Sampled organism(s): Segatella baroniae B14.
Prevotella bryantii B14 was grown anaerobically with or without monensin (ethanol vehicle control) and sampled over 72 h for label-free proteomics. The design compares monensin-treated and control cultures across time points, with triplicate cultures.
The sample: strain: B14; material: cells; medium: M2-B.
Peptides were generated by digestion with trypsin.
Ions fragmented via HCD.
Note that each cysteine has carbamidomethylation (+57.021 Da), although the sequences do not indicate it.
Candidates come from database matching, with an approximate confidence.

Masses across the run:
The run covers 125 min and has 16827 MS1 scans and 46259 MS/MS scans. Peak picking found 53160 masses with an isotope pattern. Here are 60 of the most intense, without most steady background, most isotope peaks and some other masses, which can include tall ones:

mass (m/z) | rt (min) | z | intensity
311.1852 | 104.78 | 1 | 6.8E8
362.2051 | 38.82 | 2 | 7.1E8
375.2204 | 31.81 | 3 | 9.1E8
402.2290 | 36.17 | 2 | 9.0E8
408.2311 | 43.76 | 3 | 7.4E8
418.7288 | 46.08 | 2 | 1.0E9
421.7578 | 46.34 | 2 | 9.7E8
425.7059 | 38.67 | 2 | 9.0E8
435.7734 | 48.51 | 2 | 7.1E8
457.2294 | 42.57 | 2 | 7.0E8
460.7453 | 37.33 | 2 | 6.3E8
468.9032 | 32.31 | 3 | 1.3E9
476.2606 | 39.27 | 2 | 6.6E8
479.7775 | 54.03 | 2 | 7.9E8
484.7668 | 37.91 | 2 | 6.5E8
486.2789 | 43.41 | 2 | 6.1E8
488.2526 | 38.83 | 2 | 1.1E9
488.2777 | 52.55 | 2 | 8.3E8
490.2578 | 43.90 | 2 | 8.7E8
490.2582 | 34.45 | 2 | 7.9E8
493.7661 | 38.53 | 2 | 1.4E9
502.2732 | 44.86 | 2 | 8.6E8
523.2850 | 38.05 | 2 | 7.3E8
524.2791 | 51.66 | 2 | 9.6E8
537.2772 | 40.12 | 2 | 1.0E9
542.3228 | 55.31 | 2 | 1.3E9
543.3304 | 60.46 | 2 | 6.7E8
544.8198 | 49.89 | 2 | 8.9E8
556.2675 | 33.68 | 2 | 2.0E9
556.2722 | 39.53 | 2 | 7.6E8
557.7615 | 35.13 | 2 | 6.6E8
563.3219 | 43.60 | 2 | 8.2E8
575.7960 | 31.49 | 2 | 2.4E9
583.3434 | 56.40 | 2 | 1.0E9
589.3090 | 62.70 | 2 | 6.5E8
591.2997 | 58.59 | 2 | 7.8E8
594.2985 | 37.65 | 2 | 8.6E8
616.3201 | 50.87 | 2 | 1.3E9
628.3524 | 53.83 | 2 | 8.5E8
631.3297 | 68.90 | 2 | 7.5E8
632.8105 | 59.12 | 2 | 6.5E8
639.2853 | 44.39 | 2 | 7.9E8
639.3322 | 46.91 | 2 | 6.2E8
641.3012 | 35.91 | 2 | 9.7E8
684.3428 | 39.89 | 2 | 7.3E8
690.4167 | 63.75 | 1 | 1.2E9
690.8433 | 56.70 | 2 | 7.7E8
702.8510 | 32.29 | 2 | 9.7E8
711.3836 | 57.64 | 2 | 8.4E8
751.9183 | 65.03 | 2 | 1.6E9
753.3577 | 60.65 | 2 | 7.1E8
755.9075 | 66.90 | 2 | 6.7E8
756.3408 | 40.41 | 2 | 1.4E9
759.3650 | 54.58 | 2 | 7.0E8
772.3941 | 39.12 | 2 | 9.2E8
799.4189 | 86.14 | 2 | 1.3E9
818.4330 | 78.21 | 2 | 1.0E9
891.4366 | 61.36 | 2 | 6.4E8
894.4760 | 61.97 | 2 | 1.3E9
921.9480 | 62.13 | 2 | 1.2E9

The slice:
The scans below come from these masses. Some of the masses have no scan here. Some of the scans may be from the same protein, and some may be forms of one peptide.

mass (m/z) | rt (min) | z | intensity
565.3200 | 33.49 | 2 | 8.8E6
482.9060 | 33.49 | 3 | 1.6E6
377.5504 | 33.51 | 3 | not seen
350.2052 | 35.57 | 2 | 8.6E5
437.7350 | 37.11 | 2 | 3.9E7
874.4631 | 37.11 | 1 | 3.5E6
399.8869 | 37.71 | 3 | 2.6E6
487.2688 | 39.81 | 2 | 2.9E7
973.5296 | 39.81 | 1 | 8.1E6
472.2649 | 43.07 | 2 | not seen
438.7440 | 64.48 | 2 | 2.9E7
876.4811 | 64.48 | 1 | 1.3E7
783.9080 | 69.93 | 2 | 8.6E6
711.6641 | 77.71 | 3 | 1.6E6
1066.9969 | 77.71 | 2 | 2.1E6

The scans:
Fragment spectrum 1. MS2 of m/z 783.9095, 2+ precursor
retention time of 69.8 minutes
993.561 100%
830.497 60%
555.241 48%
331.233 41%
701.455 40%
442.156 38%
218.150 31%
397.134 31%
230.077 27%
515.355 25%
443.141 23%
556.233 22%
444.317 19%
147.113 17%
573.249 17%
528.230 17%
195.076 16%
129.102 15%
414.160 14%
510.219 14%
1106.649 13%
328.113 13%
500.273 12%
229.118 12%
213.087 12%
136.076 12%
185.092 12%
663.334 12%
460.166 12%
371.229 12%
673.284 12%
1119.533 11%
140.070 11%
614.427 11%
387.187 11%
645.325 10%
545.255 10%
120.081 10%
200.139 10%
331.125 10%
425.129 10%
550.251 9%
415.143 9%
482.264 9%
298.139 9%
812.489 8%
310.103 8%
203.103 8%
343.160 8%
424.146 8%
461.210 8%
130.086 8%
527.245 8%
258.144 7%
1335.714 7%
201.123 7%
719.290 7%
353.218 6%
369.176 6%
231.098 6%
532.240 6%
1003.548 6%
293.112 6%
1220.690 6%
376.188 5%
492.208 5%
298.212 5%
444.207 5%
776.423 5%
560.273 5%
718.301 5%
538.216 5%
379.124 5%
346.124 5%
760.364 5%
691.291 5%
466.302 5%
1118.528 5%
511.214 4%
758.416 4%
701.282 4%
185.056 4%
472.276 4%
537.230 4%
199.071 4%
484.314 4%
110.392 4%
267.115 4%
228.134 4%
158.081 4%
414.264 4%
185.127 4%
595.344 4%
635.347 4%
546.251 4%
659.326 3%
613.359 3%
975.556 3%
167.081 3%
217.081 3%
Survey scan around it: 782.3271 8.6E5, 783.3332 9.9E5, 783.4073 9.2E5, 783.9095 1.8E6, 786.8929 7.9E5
Likeliest peptide: ETDNLYESVAIIAK with an M+1 precursor
Chance of being right: 99%
Protein: Uncharacterized protein (PBR_0162, D8DYA9, Segatella baroniae)
Annotated peaks: 147.113: y1, 218.150: y2, 331.233: y3, 444.317: y4, 515.355: y5, 614.427: y6, 701.455: y7, 830.497: y8, 993.561: y9, 1106.649: y10, 1220.690: y11, 1335.714: y12, 231.098: b2, 346.124: b3, 460.166: b4, 573.249: b5, 129.102: y1-18, 130.086: y1-17, 200.139: y2-18, 201.123: y2-17, 812.489: y8-18, 975.556: y9-18, 213.087: b2-18, 328.113: b3-18, 442.156: b4-18, 443.141: b4-17, 555.241: b5-18, 718.301: b6-18, 719.290: b6-17, 203.103: a2, 545.255: a5, 185.127: int. AI, 199.071: int. TD-18, 217.081: int. TD, 228.134: int. NL, 230.077: int. DN, 258.144: int. SVA, 293.112: int. YE, 298.212: int. AII, 331.125: int. TDN, 343.160: int. DNL, 371.229: int. SVAI, 387.187: int. ESVA, 444.207: int. TDNL, 136.076: immonium Y

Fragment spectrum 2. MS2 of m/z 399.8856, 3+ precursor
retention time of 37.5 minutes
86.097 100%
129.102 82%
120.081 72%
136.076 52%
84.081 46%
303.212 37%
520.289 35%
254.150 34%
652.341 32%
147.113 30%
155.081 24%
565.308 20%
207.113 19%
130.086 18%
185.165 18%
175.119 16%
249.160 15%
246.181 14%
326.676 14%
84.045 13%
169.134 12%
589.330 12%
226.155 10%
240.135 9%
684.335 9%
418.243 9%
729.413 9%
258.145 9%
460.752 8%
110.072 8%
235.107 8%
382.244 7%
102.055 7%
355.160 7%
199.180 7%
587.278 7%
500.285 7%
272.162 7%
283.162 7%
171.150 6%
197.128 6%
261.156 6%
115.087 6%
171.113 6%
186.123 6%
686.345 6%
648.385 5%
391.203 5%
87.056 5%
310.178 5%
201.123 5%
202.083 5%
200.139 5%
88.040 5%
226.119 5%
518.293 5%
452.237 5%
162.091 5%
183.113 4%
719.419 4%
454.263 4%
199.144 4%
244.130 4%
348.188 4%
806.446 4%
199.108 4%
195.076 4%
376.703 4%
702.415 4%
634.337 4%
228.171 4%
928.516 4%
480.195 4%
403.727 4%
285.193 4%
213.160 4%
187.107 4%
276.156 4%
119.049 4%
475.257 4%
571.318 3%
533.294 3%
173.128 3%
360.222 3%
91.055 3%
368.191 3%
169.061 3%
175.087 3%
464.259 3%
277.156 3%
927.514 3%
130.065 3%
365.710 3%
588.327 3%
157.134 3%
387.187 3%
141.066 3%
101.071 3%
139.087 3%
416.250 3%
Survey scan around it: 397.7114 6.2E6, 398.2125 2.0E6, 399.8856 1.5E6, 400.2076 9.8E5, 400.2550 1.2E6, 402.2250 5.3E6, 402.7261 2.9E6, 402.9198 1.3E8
Likeliest peptide: YINSAKPTFR with an M+1 precursor
Chance of being right: 70%
Not ruled out: something else, probability 30%
Protein: Cell well associated RhsD protein (PBR_0940, D8DSZ0, Segatella baroniae), if the peptide is right
Annotated peaks: 175.119: y1, 520.289: y4, 648.385: y5, 719.419: y6, 806.446: y7, 403.727: y7(2+), 460.752: y8(2+), 277.156: b2, 391.203: b3, 452.237: y8-17(2+), 249.160: a2, 84.081: immonium K-17, 86.097: immonium L/I, 87.056: immonium N, 120.081: immonium F, 136.076: immonium Y

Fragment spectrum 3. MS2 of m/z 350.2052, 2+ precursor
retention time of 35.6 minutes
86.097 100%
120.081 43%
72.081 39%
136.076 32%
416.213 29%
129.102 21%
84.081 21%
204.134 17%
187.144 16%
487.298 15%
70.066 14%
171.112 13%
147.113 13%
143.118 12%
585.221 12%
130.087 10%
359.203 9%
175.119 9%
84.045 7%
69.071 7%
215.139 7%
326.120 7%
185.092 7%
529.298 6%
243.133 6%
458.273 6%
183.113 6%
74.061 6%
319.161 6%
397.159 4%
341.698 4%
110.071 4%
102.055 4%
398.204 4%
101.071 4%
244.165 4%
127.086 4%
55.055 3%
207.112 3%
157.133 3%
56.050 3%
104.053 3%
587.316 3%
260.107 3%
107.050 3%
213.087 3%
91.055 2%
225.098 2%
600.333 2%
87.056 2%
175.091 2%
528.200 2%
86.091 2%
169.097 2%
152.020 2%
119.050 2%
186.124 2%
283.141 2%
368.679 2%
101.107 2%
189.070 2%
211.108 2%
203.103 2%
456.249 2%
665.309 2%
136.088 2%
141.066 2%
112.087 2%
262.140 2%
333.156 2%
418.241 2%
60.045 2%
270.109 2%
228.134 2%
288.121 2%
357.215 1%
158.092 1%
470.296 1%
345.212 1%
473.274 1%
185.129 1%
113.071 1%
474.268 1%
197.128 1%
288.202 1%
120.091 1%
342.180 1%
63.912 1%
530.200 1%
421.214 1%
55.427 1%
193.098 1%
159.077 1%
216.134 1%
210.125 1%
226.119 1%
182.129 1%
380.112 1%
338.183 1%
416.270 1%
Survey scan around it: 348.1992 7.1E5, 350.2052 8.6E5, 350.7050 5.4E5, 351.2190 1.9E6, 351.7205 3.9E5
Likeliest peptide: VAIPDGK
Chance of being right: 99%
Protein: Cell well associated RhsD protein (PBR_0940, D8DSZ0, Segatella baroniae)
Annotated peaks: 147.113: y1, 204.134: y2, 319.161: y3, 416.213: y4, 529.298: y5, 600.333: y6, 171.112: b2, 129.102: y1-18, 130.087: y1-17, 186.124: y2-18, 398.204: y4-18, 143.118: a2, 157.133: int. AI-28, 185.092: int. PD-28, 185.129: int. AI, 213.087: int. PD, 270.109: int. PDG, 70.066: immonium P, 72.081: immonium V, 84.081: immonium K-17, 86.097: immonium L/I, 101.107: immonium K

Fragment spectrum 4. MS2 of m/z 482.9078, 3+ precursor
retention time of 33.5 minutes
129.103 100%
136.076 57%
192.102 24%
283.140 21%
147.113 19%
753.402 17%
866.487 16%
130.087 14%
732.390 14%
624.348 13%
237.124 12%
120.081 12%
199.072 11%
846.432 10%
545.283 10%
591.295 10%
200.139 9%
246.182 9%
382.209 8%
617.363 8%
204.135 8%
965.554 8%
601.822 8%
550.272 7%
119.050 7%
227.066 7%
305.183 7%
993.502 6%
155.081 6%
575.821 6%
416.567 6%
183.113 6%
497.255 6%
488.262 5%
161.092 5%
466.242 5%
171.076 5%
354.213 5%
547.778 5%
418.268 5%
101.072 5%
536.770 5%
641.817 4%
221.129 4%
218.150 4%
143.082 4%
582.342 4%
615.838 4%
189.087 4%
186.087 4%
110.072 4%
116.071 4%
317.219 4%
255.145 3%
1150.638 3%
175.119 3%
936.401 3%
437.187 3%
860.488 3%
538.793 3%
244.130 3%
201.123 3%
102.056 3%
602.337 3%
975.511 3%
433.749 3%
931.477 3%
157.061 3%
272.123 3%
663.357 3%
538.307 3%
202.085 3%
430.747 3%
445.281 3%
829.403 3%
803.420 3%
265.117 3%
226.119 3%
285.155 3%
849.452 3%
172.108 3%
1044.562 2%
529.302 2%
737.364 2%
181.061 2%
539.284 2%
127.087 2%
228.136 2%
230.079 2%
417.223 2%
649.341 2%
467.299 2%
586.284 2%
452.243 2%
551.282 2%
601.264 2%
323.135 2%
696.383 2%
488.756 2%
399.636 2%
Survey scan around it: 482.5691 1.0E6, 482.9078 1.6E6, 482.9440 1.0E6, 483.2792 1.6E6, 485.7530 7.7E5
Likeliest peptide: YTSTFNDKNEVK with an M+1 precursor
Chance of being right: 90%
Protein: Cell well associated RhsD protein (PBR_0940, D8DSZ0, Segatella baroniae)
Annotated peaks: 147.113: y1, 246.182: y2, 617.363: y5, 732.390: y6, 846.432: y7, 993.502: y8, 497.255: y8(2+), 547.778: y9(2+), 591.295: y10(2+), 641.817: y11(2+), 265.117: b2, 129.103: y1-18, 130.087: y1-17, 829.403: y7-17, 237.124: a2, 102.056: immonium E, 120.081: immonium F, 136.076: immonium Y

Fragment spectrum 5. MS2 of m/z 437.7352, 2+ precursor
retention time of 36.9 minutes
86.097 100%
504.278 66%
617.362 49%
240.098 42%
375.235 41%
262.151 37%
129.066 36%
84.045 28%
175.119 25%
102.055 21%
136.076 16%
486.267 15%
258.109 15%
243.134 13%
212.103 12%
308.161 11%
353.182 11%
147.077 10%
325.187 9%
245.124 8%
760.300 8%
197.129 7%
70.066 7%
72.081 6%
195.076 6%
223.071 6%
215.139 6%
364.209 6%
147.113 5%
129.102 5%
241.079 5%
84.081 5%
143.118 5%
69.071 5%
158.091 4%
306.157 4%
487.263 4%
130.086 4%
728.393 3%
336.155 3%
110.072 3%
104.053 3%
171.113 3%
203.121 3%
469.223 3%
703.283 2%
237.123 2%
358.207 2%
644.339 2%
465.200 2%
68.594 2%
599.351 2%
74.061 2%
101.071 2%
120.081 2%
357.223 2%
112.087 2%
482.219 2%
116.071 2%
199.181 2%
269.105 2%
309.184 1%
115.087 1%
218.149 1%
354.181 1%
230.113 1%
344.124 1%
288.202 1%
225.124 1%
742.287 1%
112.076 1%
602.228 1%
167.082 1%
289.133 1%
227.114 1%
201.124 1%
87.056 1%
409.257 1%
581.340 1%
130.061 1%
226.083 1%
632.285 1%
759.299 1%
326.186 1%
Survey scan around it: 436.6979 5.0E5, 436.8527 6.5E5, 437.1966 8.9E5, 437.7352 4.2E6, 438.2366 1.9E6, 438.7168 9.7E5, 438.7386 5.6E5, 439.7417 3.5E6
Likeliest peptide: EQIEISR
Chance of being right: 99%
Protein: Uncharacterized protein (PBR_0162, D8DYA9, Segatella baroniae)
Annotated peaks: 175.119: y1, 262.151: y2, 375.235: y3, 504.278: y4, 617.362: y5, 309.184: y5(2+), 258.109: b2, 158.091: y1-17, 245.124: y2-17, 357.223: y3-18, 358.207: y3-17, 486.267: y4-18, 599.351: y5-18, 728.393: y6-17, 364.209: y6-18(2+), 240.098: b2-18, 241.079: b2-17, 353.182: b3-18, 102.055: a1, 230.113: a2, 201.124: int. IS, 215.139: int. IE-28, 225.124: int. IE-18, 243.134: int. IE, 84.045: immonium E-18, 86.097: immonium L/I, 101.071: immonium Q, 112.087: immonium R-17

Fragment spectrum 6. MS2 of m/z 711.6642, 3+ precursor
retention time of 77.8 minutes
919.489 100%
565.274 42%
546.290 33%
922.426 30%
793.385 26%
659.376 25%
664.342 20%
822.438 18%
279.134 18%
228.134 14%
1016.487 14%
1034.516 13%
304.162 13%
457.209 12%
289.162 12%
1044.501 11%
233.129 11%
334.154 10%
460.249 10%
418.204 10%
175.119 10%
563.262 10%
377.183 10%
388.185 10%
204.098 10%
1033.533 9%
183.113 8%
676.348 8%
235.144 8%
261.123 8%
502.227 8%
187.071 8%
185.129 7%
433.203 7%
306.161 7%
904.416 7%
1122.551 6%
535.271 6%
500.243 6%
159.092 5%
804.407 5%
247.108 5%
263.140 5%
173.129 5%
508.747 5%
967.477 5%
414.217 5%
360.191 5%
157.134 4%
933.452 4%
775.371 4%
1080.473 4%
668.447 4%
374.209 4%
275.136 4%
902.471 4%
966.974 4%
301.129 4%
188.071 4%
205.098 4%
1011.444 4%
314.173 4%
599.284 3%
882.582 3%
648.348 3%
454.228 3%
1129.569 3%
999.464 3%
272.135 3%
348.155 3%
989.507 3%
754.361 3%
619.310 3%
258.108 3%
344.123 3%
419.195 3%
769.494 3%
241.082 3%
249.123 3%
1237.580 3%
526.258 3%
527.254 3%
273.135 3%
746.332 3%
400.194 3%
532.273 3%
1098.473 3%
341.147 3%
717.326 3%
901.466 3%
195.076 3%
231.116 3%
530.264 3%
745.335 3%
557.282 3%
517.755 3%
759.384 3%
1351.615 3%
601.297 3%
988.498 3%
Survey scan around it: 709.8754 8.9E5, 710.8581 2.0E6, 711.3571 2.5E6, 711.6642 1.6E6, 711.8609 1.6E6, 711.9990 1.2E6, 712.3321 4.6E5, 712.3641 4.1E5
Likeliest peptide: LAEFASYNDSLEEVFENR
Chance of being right: 99%
Protein: Uncharacterized protein (PBR_0162, D8DYA9, Segatella baroniae)
Annotated peaks: 175.119: y1, 289.162: y2, 418.204: y3, 565.274: y4, 664.342: y5, 793.385: y6, 922.426: y7, 1122.551: y9, 1237.580: y10, 1351.615: y11, 185.129: b2, 314.173: b3, 532.273: b5, 619.310: b6, 1011.444: b9, 1098.473: b10, 272.135: y2-17, 400.194: y3-18, 775.371: y6-18, 904.416: y7-18, 601.297: b6-18, 1080.473: b10-18, 157.134: a2, 348.155: int. AEF, 419.195: int. AEFA

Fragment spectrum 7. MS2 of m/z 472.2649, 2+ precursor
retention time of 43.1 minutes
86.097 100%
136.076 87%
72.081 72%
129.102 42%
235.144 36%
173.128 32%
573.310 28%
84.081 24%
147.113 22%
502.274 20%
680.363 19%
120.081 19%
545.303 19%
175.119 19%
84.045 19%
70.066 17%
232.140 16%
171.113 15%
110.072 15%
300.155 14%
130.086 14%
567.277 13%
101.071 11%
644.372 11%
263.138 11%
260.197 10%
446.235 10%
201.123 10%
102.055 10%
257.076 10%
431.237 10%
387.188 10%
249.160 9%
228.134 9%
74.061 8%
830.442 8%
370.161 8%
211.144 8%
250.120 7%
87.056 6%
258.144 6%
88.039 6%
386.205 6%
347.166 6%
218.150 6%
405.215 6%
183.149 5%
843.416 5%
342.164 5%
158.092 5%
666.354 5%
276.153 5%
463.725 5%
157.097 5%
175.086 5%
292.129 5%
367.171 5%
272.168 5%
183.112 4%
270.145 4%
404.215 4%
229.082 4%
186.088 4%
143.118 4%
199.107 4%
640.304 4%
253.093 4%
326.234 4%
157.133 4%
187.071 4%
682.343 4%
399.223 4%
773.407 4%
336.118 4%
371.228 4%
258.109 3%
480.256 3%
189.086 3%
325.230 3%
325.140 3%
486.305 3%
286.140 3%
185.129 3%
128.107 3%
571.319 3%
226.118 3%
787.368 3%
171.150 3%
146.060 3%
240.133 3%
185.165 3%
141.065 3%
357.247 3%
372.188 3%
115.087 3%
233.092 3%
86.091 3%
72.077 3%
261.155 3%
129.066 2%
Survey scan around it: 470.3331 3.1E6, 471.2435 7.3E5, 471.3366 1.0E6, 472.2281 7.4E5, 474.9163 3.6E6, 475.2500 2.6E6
Likeliest peptide: no confident match

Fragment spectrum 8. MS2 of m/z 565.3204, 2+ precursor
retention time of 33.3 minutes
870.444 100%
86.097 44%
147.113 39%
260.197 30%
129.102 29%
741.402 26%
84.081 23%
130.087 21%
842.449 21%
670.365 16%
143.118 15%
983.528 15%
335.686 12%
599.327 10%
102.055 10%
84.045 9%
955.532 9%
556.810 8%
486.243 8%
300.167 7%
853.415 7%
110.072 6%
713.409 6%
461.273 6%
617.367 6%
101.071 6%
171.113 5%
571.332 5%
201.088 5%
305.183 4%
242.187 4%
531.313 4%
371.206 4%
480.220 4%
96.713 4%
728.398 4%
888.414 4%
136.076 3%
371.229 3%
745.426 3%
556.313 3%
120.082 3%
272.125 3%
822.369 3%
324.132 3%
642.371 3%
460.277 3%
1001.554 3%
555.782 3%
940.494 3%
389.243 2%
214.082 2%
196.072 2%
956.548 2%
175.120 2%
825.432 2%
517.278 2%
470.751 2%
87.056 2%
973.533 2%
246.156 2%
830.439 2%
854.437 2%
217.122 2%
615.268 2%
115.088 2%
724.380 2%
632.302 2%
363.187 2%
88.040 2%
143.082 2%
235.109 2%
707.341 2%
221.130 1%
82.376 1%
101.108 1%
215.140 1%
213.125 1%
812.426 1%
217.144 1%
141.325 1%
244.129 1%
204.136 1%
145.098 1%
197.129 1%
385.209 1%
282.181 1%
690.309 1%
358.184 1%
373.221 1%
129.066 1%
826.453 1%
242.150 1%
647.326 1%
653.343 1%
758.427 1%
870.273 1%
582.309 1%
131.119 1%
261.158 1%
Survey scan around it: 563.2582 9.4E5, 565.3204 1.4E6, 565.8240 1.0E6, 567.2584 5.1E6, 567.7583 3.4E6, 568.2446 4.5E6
Likeliest peptide: RSNQIAAEIK
Chance of being right: 99%
Protein: Uncharacterized protein (PBR_0162, D8DYA9, Segatella baroniae)
Annotated peaks: 147.113: y1, 260.197: y2, 389.243: y3, 460.277: y4, 531.313: y5, 973.533: y9, 358.184: b3, 486.243: b4, 599.327: b5, 300.167: b5(2+), 670.365: b6, 335.686: b6(2+), 741.402: b7, 371.206: b7(2+), 870.444: b8, 983.528: b9, 129.102: y1-18, 130.087: y1-17, 242.187: y2-18, 371.229: y3-18, 653.343: b6-17, 724.380: b7-17, 853.415: b8-17, 571.332: a5, 642.371: a6, 713.409: a7, 842.449: a8, 955.532: a9, 556.313: prec-18(2+), 556.810: prec-17(2+), 115.088: int. AA-28, 143.082: int. AA, 201.088: int. AE, 242.150: int. QI, 272.125: int. AAE, 385.209: int. IAAE, 84.045: immonium E-18, 84.081: immonium K-17, 86.097: immonium L/I, 87.056: immonium N, 101.071: immonium Q, 101.108: immonium K, 102.055: immonium E

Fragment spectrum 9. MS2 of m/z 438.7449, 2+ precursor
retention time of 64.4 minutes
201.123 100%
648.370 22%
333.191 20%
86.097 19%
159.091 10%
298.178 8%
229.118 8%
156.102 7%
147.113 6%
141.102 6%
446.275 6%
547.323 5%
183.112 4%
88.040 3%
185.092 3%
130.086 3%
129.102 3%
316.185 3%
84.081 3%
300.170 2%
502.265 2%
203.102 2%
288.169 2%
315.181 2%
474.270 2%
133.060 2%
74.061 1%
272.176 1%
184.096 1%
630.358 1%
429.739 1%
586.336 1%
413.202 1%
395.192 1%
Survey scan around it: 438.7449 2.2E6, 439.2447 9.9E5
Likeliest peptide: DITTLWK
Chance of being right: 99%
Protein: Uncharacterized protein (PBR_0162, D8DYA9, Segatella baroniae)
Annotated peaks: 147.113: y1, 333.191: y2, 446.275: y3, 547.323: y4, 648.370: y5, 229.118: b2, 129.102: y1-18, 130.086: y1-17, 315.181: y2-18, 630.358: y5-18, 413.202: b4-18, 88.040: a1, 201.123: a2, 429.739: prec-18(2+), 185.092: int. TT-18, 203.102: int. TT, 272.176: int. LW-28, 298.178: int. ITT-18, 300.170: int. LW, 316.185: int. ITT, 502.265: int. TTLW, 74.061: immonium T, 84.081: immonium K-17, 86.097: immonium L/I, 159.091: immonium W

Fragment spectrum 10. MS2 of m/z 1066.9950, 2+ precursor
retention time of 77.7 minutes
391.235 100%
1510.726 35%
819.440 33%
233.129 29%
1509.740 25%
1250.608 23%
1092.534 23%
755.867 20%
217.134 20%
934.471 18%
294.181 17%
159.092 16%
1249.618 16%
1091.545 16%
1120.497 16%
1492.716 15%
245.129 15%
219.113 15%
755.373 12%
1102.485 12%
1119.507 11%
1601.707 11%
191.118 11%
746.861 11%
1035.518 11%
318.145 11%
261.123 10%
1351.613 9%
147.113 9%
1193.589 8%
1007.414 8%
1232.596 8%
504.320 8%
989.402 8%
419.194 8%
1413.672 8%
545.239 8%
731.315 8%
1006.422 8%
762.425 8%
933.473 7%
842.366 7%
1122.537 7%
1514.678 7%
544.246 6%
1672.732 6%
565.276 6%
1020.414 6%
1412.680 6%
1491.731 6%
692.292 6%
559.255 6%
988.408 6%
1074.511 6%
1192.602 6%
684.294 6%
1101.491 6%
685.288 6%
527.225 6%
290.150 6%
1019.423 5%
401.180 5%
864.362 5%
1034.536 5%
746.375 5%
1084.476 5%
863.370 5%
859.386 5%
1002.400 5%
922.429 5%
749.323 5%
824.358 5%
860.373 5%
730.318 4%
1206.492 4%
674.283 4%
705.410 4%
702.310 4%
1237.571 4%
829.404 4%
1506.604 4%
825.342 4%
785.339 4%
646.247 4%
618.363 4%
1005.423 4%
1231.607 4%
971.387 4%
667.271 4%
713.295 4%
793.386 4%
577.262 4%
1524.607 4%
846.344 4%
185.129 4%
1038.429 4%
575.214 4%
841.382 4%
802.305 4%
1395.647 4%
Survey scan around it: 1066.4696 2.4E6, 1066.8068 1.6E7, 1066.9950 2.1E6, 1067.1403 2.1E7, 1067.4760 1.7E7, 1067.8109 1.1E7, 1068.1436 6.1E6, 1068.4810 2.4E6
Same neutral mass as scan 6, in a different charge state and at about the same time. Recurring here: scan 6's b2, y4, y6, y7, y9, y10 and y11.
Likeliest peptide: LAEFASYNDSLEEVFENR
Chance of being right: 90%
Protein: Uncharacterized protein (PBR_0162, D8DYA9, Segatella baroniae)
Annotated peaks: 565.276: y4, 793.386: y6, 922.429: y7, 1035.518: y8, 1122.537: y9, 1237.571: y10, 1351.613: y11, 1514.678: y12, 1601.707: y13, 1672.732: y14, 185.129: b2, 401.180: y3-17, 749.323: y12-17(2+)
Another precursor seems to contribute: FAANGTWDSSWGSSSFPYGTGTNGGSNIPFK (3+), giving 147.113: y1, 219.113: b2, 290.150: b3, 294.181: y2, 391.235: y3, 504.320: y4, 618.363: y5, 819.440: y8, 863.370: b8, 1091.545: y11, 1192.602: y12, 1249.618: y13, 1412.680: y14, 1509.740: y15

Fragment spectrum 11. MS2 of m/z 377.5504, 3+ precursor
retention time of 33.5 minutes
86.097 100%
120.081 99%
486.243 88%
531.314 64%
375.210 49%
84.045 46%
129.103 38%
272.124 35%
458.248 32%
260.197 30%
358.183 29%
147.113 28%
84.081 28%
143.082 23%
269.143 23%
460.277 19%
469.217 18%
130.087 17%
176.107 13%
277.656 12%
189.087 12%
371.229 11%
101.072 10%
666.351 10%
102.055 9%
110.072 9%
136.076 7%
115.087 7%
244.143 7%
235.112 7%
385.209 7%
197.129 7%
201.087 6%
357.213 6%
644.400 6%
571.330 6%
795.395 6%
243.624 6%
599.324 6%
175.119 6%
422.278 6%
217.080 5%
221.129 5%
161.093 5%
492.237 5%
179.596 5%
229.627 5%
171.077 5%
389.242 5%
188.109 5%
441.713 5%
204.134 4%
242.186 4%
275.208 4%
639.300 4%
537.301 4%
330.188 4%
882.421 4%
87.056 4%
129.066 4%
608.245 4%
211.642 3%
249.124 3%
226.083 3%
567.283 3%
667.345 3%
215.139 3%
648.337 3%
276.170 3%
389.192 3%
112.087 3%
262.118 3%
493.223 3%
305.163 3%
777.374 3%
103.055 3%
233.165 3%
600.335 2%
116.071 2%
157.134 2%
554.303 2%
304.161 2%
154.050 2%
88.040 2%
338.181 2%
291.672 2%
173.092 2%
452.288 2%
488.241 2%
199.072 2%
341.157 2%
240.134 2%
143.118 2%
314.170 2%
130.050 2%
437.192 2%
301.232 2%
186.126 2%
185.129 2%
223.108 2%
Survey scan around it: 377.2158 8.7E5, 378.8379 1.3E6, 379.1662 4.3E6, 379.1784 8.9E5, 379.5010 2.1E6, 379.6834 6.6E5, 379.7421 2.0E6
Likeliest peptide: RSNQIAAEIK with an M+1 precursor
Chance of being right: 99%
Protein: Uncharacterized protein (PBR_0162, D8DYA9, Segatella baroniae)
Annotated peaks: 147.113: y1, 260.197: y2, 389.242: y3, 460.277: y4, 531.314: y5, 644.400: y6, 244.143: b2, 358.183: b3, 179.596: b3(2+), 486.243: b4, 243.624: b4(2+), 599.324: b5, 129.103: y1-18, 130.087: y1-17, 242.186: y2-18, 371.229: y3-18, 341.157: b3-17, 469.217: b4-17, 235.112: b4-17(2+), 330.188: a3, 458.248: a4, 571.330: a5, 272.124: int. AAE, 314.170: int. AEI, 385.209: int. IAAE, 84.045: immonium E-18, 84.081: immonium K-17, 86.097: immonium L/I, 87.056: immonium N, 101.072: immonium Q, 102.055: immonium E, 112.087: immonium R-17

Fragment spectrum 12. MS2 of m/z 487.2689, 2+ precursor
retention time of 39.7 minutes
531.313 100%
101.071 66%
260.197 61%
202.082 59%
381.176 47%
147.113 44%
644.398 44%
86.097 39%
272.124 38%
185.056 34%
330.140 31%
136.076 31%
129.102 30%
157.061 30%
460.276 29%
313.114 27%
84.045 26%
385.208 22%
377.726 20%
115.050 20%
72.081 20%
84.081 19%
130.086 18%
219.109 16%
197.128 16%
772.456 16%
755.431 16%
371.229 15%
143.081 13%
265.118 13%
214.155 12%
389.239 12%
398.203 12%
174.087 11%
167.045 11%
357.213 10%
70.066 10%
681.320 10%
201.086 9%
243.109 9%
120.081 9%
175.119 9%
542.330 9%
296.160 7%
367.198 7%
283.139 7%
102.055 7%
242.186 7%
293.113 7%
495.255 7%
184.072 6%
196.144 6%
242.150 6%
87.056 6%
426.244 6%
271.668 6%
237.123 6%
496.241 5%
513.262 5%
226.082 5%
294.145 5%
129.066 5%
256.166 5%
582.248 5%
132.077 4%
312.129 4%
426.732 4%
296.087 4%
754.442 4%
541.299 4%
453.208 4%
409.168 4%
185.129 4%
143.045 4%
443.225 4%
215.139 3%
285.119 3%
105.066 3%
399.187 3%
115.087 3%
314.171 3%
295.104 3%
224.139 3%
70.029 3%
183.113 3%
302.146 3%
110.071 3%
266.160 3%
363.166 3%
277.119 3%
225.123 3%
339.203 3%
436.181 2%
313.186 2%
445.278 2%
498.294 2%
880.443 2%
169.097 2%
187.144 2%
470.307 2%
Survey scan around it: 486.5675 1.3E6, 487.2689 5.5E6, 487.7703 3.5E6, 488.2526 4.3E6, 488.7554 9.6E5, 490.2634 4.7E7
Compared with scan 8, this peptide measures about 156.10 Da lighter. Recurring here: scan 8's y1, y2, y3, y4 and y5. Moved by the same mass: scan 8's b3 to 202.082 (b2 here), b4 to 330.140 (b3 here), b5 to 443.225 (b4 here).
Likeliest peptide: SNQIAAEIK
Chance of being right: 99%
Protein: Uncharacterized protein (PBR_0162, D8DYA9, Segatella baroniae)
Annotated peaks: 147.113: y1, 260.197: y2, 389.239: y3, 460.276: y4, 531.313: y5, 266.160: y5(2+), 644.398: y6, 772.456: y7, 202.082: b2, 330.140: b3, 443.225: b4, 129.102: y1-18, 130.086: y1-17, 242.186: y2-18, 371.229: y3-18, 754.442: y7-18, 755.431: y7-17, 377.726: y7-18(2+), 184.072: b2-18, 185.056: b2-17, 312.129: b3-18, 313.114: b3-17, 174.087: a2, 302.146: a3, 115.087: int. AA-28, 143.081: int. AA, 185.129: int. IA, 201.086: int. AE, 214.155: int. QI-28, 242.150: int. QI, 243.109: int. NQ, 256.166: int. IAA, 272.124: int. AAE, 296.160: int. AEI-18, 313.186: int. QIA, 314.171: int. AEI, 385.208: int. IAAE, 84.045: immonium E-18, 84.081: immonium K-17, 86.097: immonium L/I, 87.056: immonium N, 101.071: immonium Q, 102.055: immonium E

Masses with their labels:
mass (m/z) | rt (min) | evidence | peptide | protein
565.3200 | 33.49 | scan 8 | RSNQIAAEIK | Uncharacterized protein (D8DYA9)
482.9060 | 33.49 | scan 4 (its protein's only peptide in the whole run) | YTSTFNDKNEVK with an M+1 precursor | Cell well associated RhsD protein (D8DSZ0) (rests on one peptide)
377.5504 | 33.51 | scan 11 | RSNQIAAEIK with an M+1 precursor | Uncharacterized protein (D8DYA9)
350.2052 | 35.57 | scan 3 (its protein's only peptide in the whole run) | VAIPDGK | Cell well associated RhsD protein (D8DSZ0) (rests on one peptide)
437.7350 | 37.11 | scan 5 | EQIEISR | Uncharacterized protein (D8DYA9)
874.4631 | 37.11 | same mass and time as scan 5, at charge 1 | EQIEISR | Uncharacterized protein (D8DYA9)
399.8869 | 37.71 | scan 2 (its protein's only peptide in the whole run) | YINSAKPTFR with an M+1 precursor (uncertain) | Cell well associated RhsD protein (D8DSZ0), if the peptide is right (rests on one peptide)
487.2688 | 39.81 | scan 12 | SNQIAAEIK | Uncharacterized protein (D8DYA9)
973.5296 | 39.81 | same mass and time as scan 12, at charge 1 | SNQIAAEIK | Uncharacterized protein (D8DYA9)
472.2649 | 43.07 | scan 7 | unlabelled | -
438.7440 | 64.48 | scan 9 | DITTLWK | Uncharacterized protein (D8DYA9)
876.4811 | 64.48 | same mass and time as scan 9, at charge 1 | DITTLWK | Uncharacterized protein (D8DYA9)
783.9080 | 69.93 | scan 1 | ETDNLYESVAIIAK with an M+1 precursor | Uncharacterized protein (D8DYA9)
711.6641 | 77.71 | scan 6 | LAEFASYNDSLEEVFENR | Uncharacterized protein (D8DYA9)
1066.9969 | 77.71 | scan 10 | LAEFASYNDSLEEVFENR | Uncharacterized protein (D8DYA9)

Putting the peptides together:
- Scans 1, 5, 6, 8, 9, 10, 11 and 12: 6 peptides of Uncharacterized protein (PBR_0162, D8DYA9, Segatella baroniae). These scans cover residues 16-46 and 53-77 of its 111 residues.
- Scans 3 and 4: 2 peptides of Cell well associated RhsD protein (PBR_0940, D8DSZ0, Segatella baroniae). These scans cover residues 158-169 and 457-463 of its 1117 residues. Scan 2 may belong here too.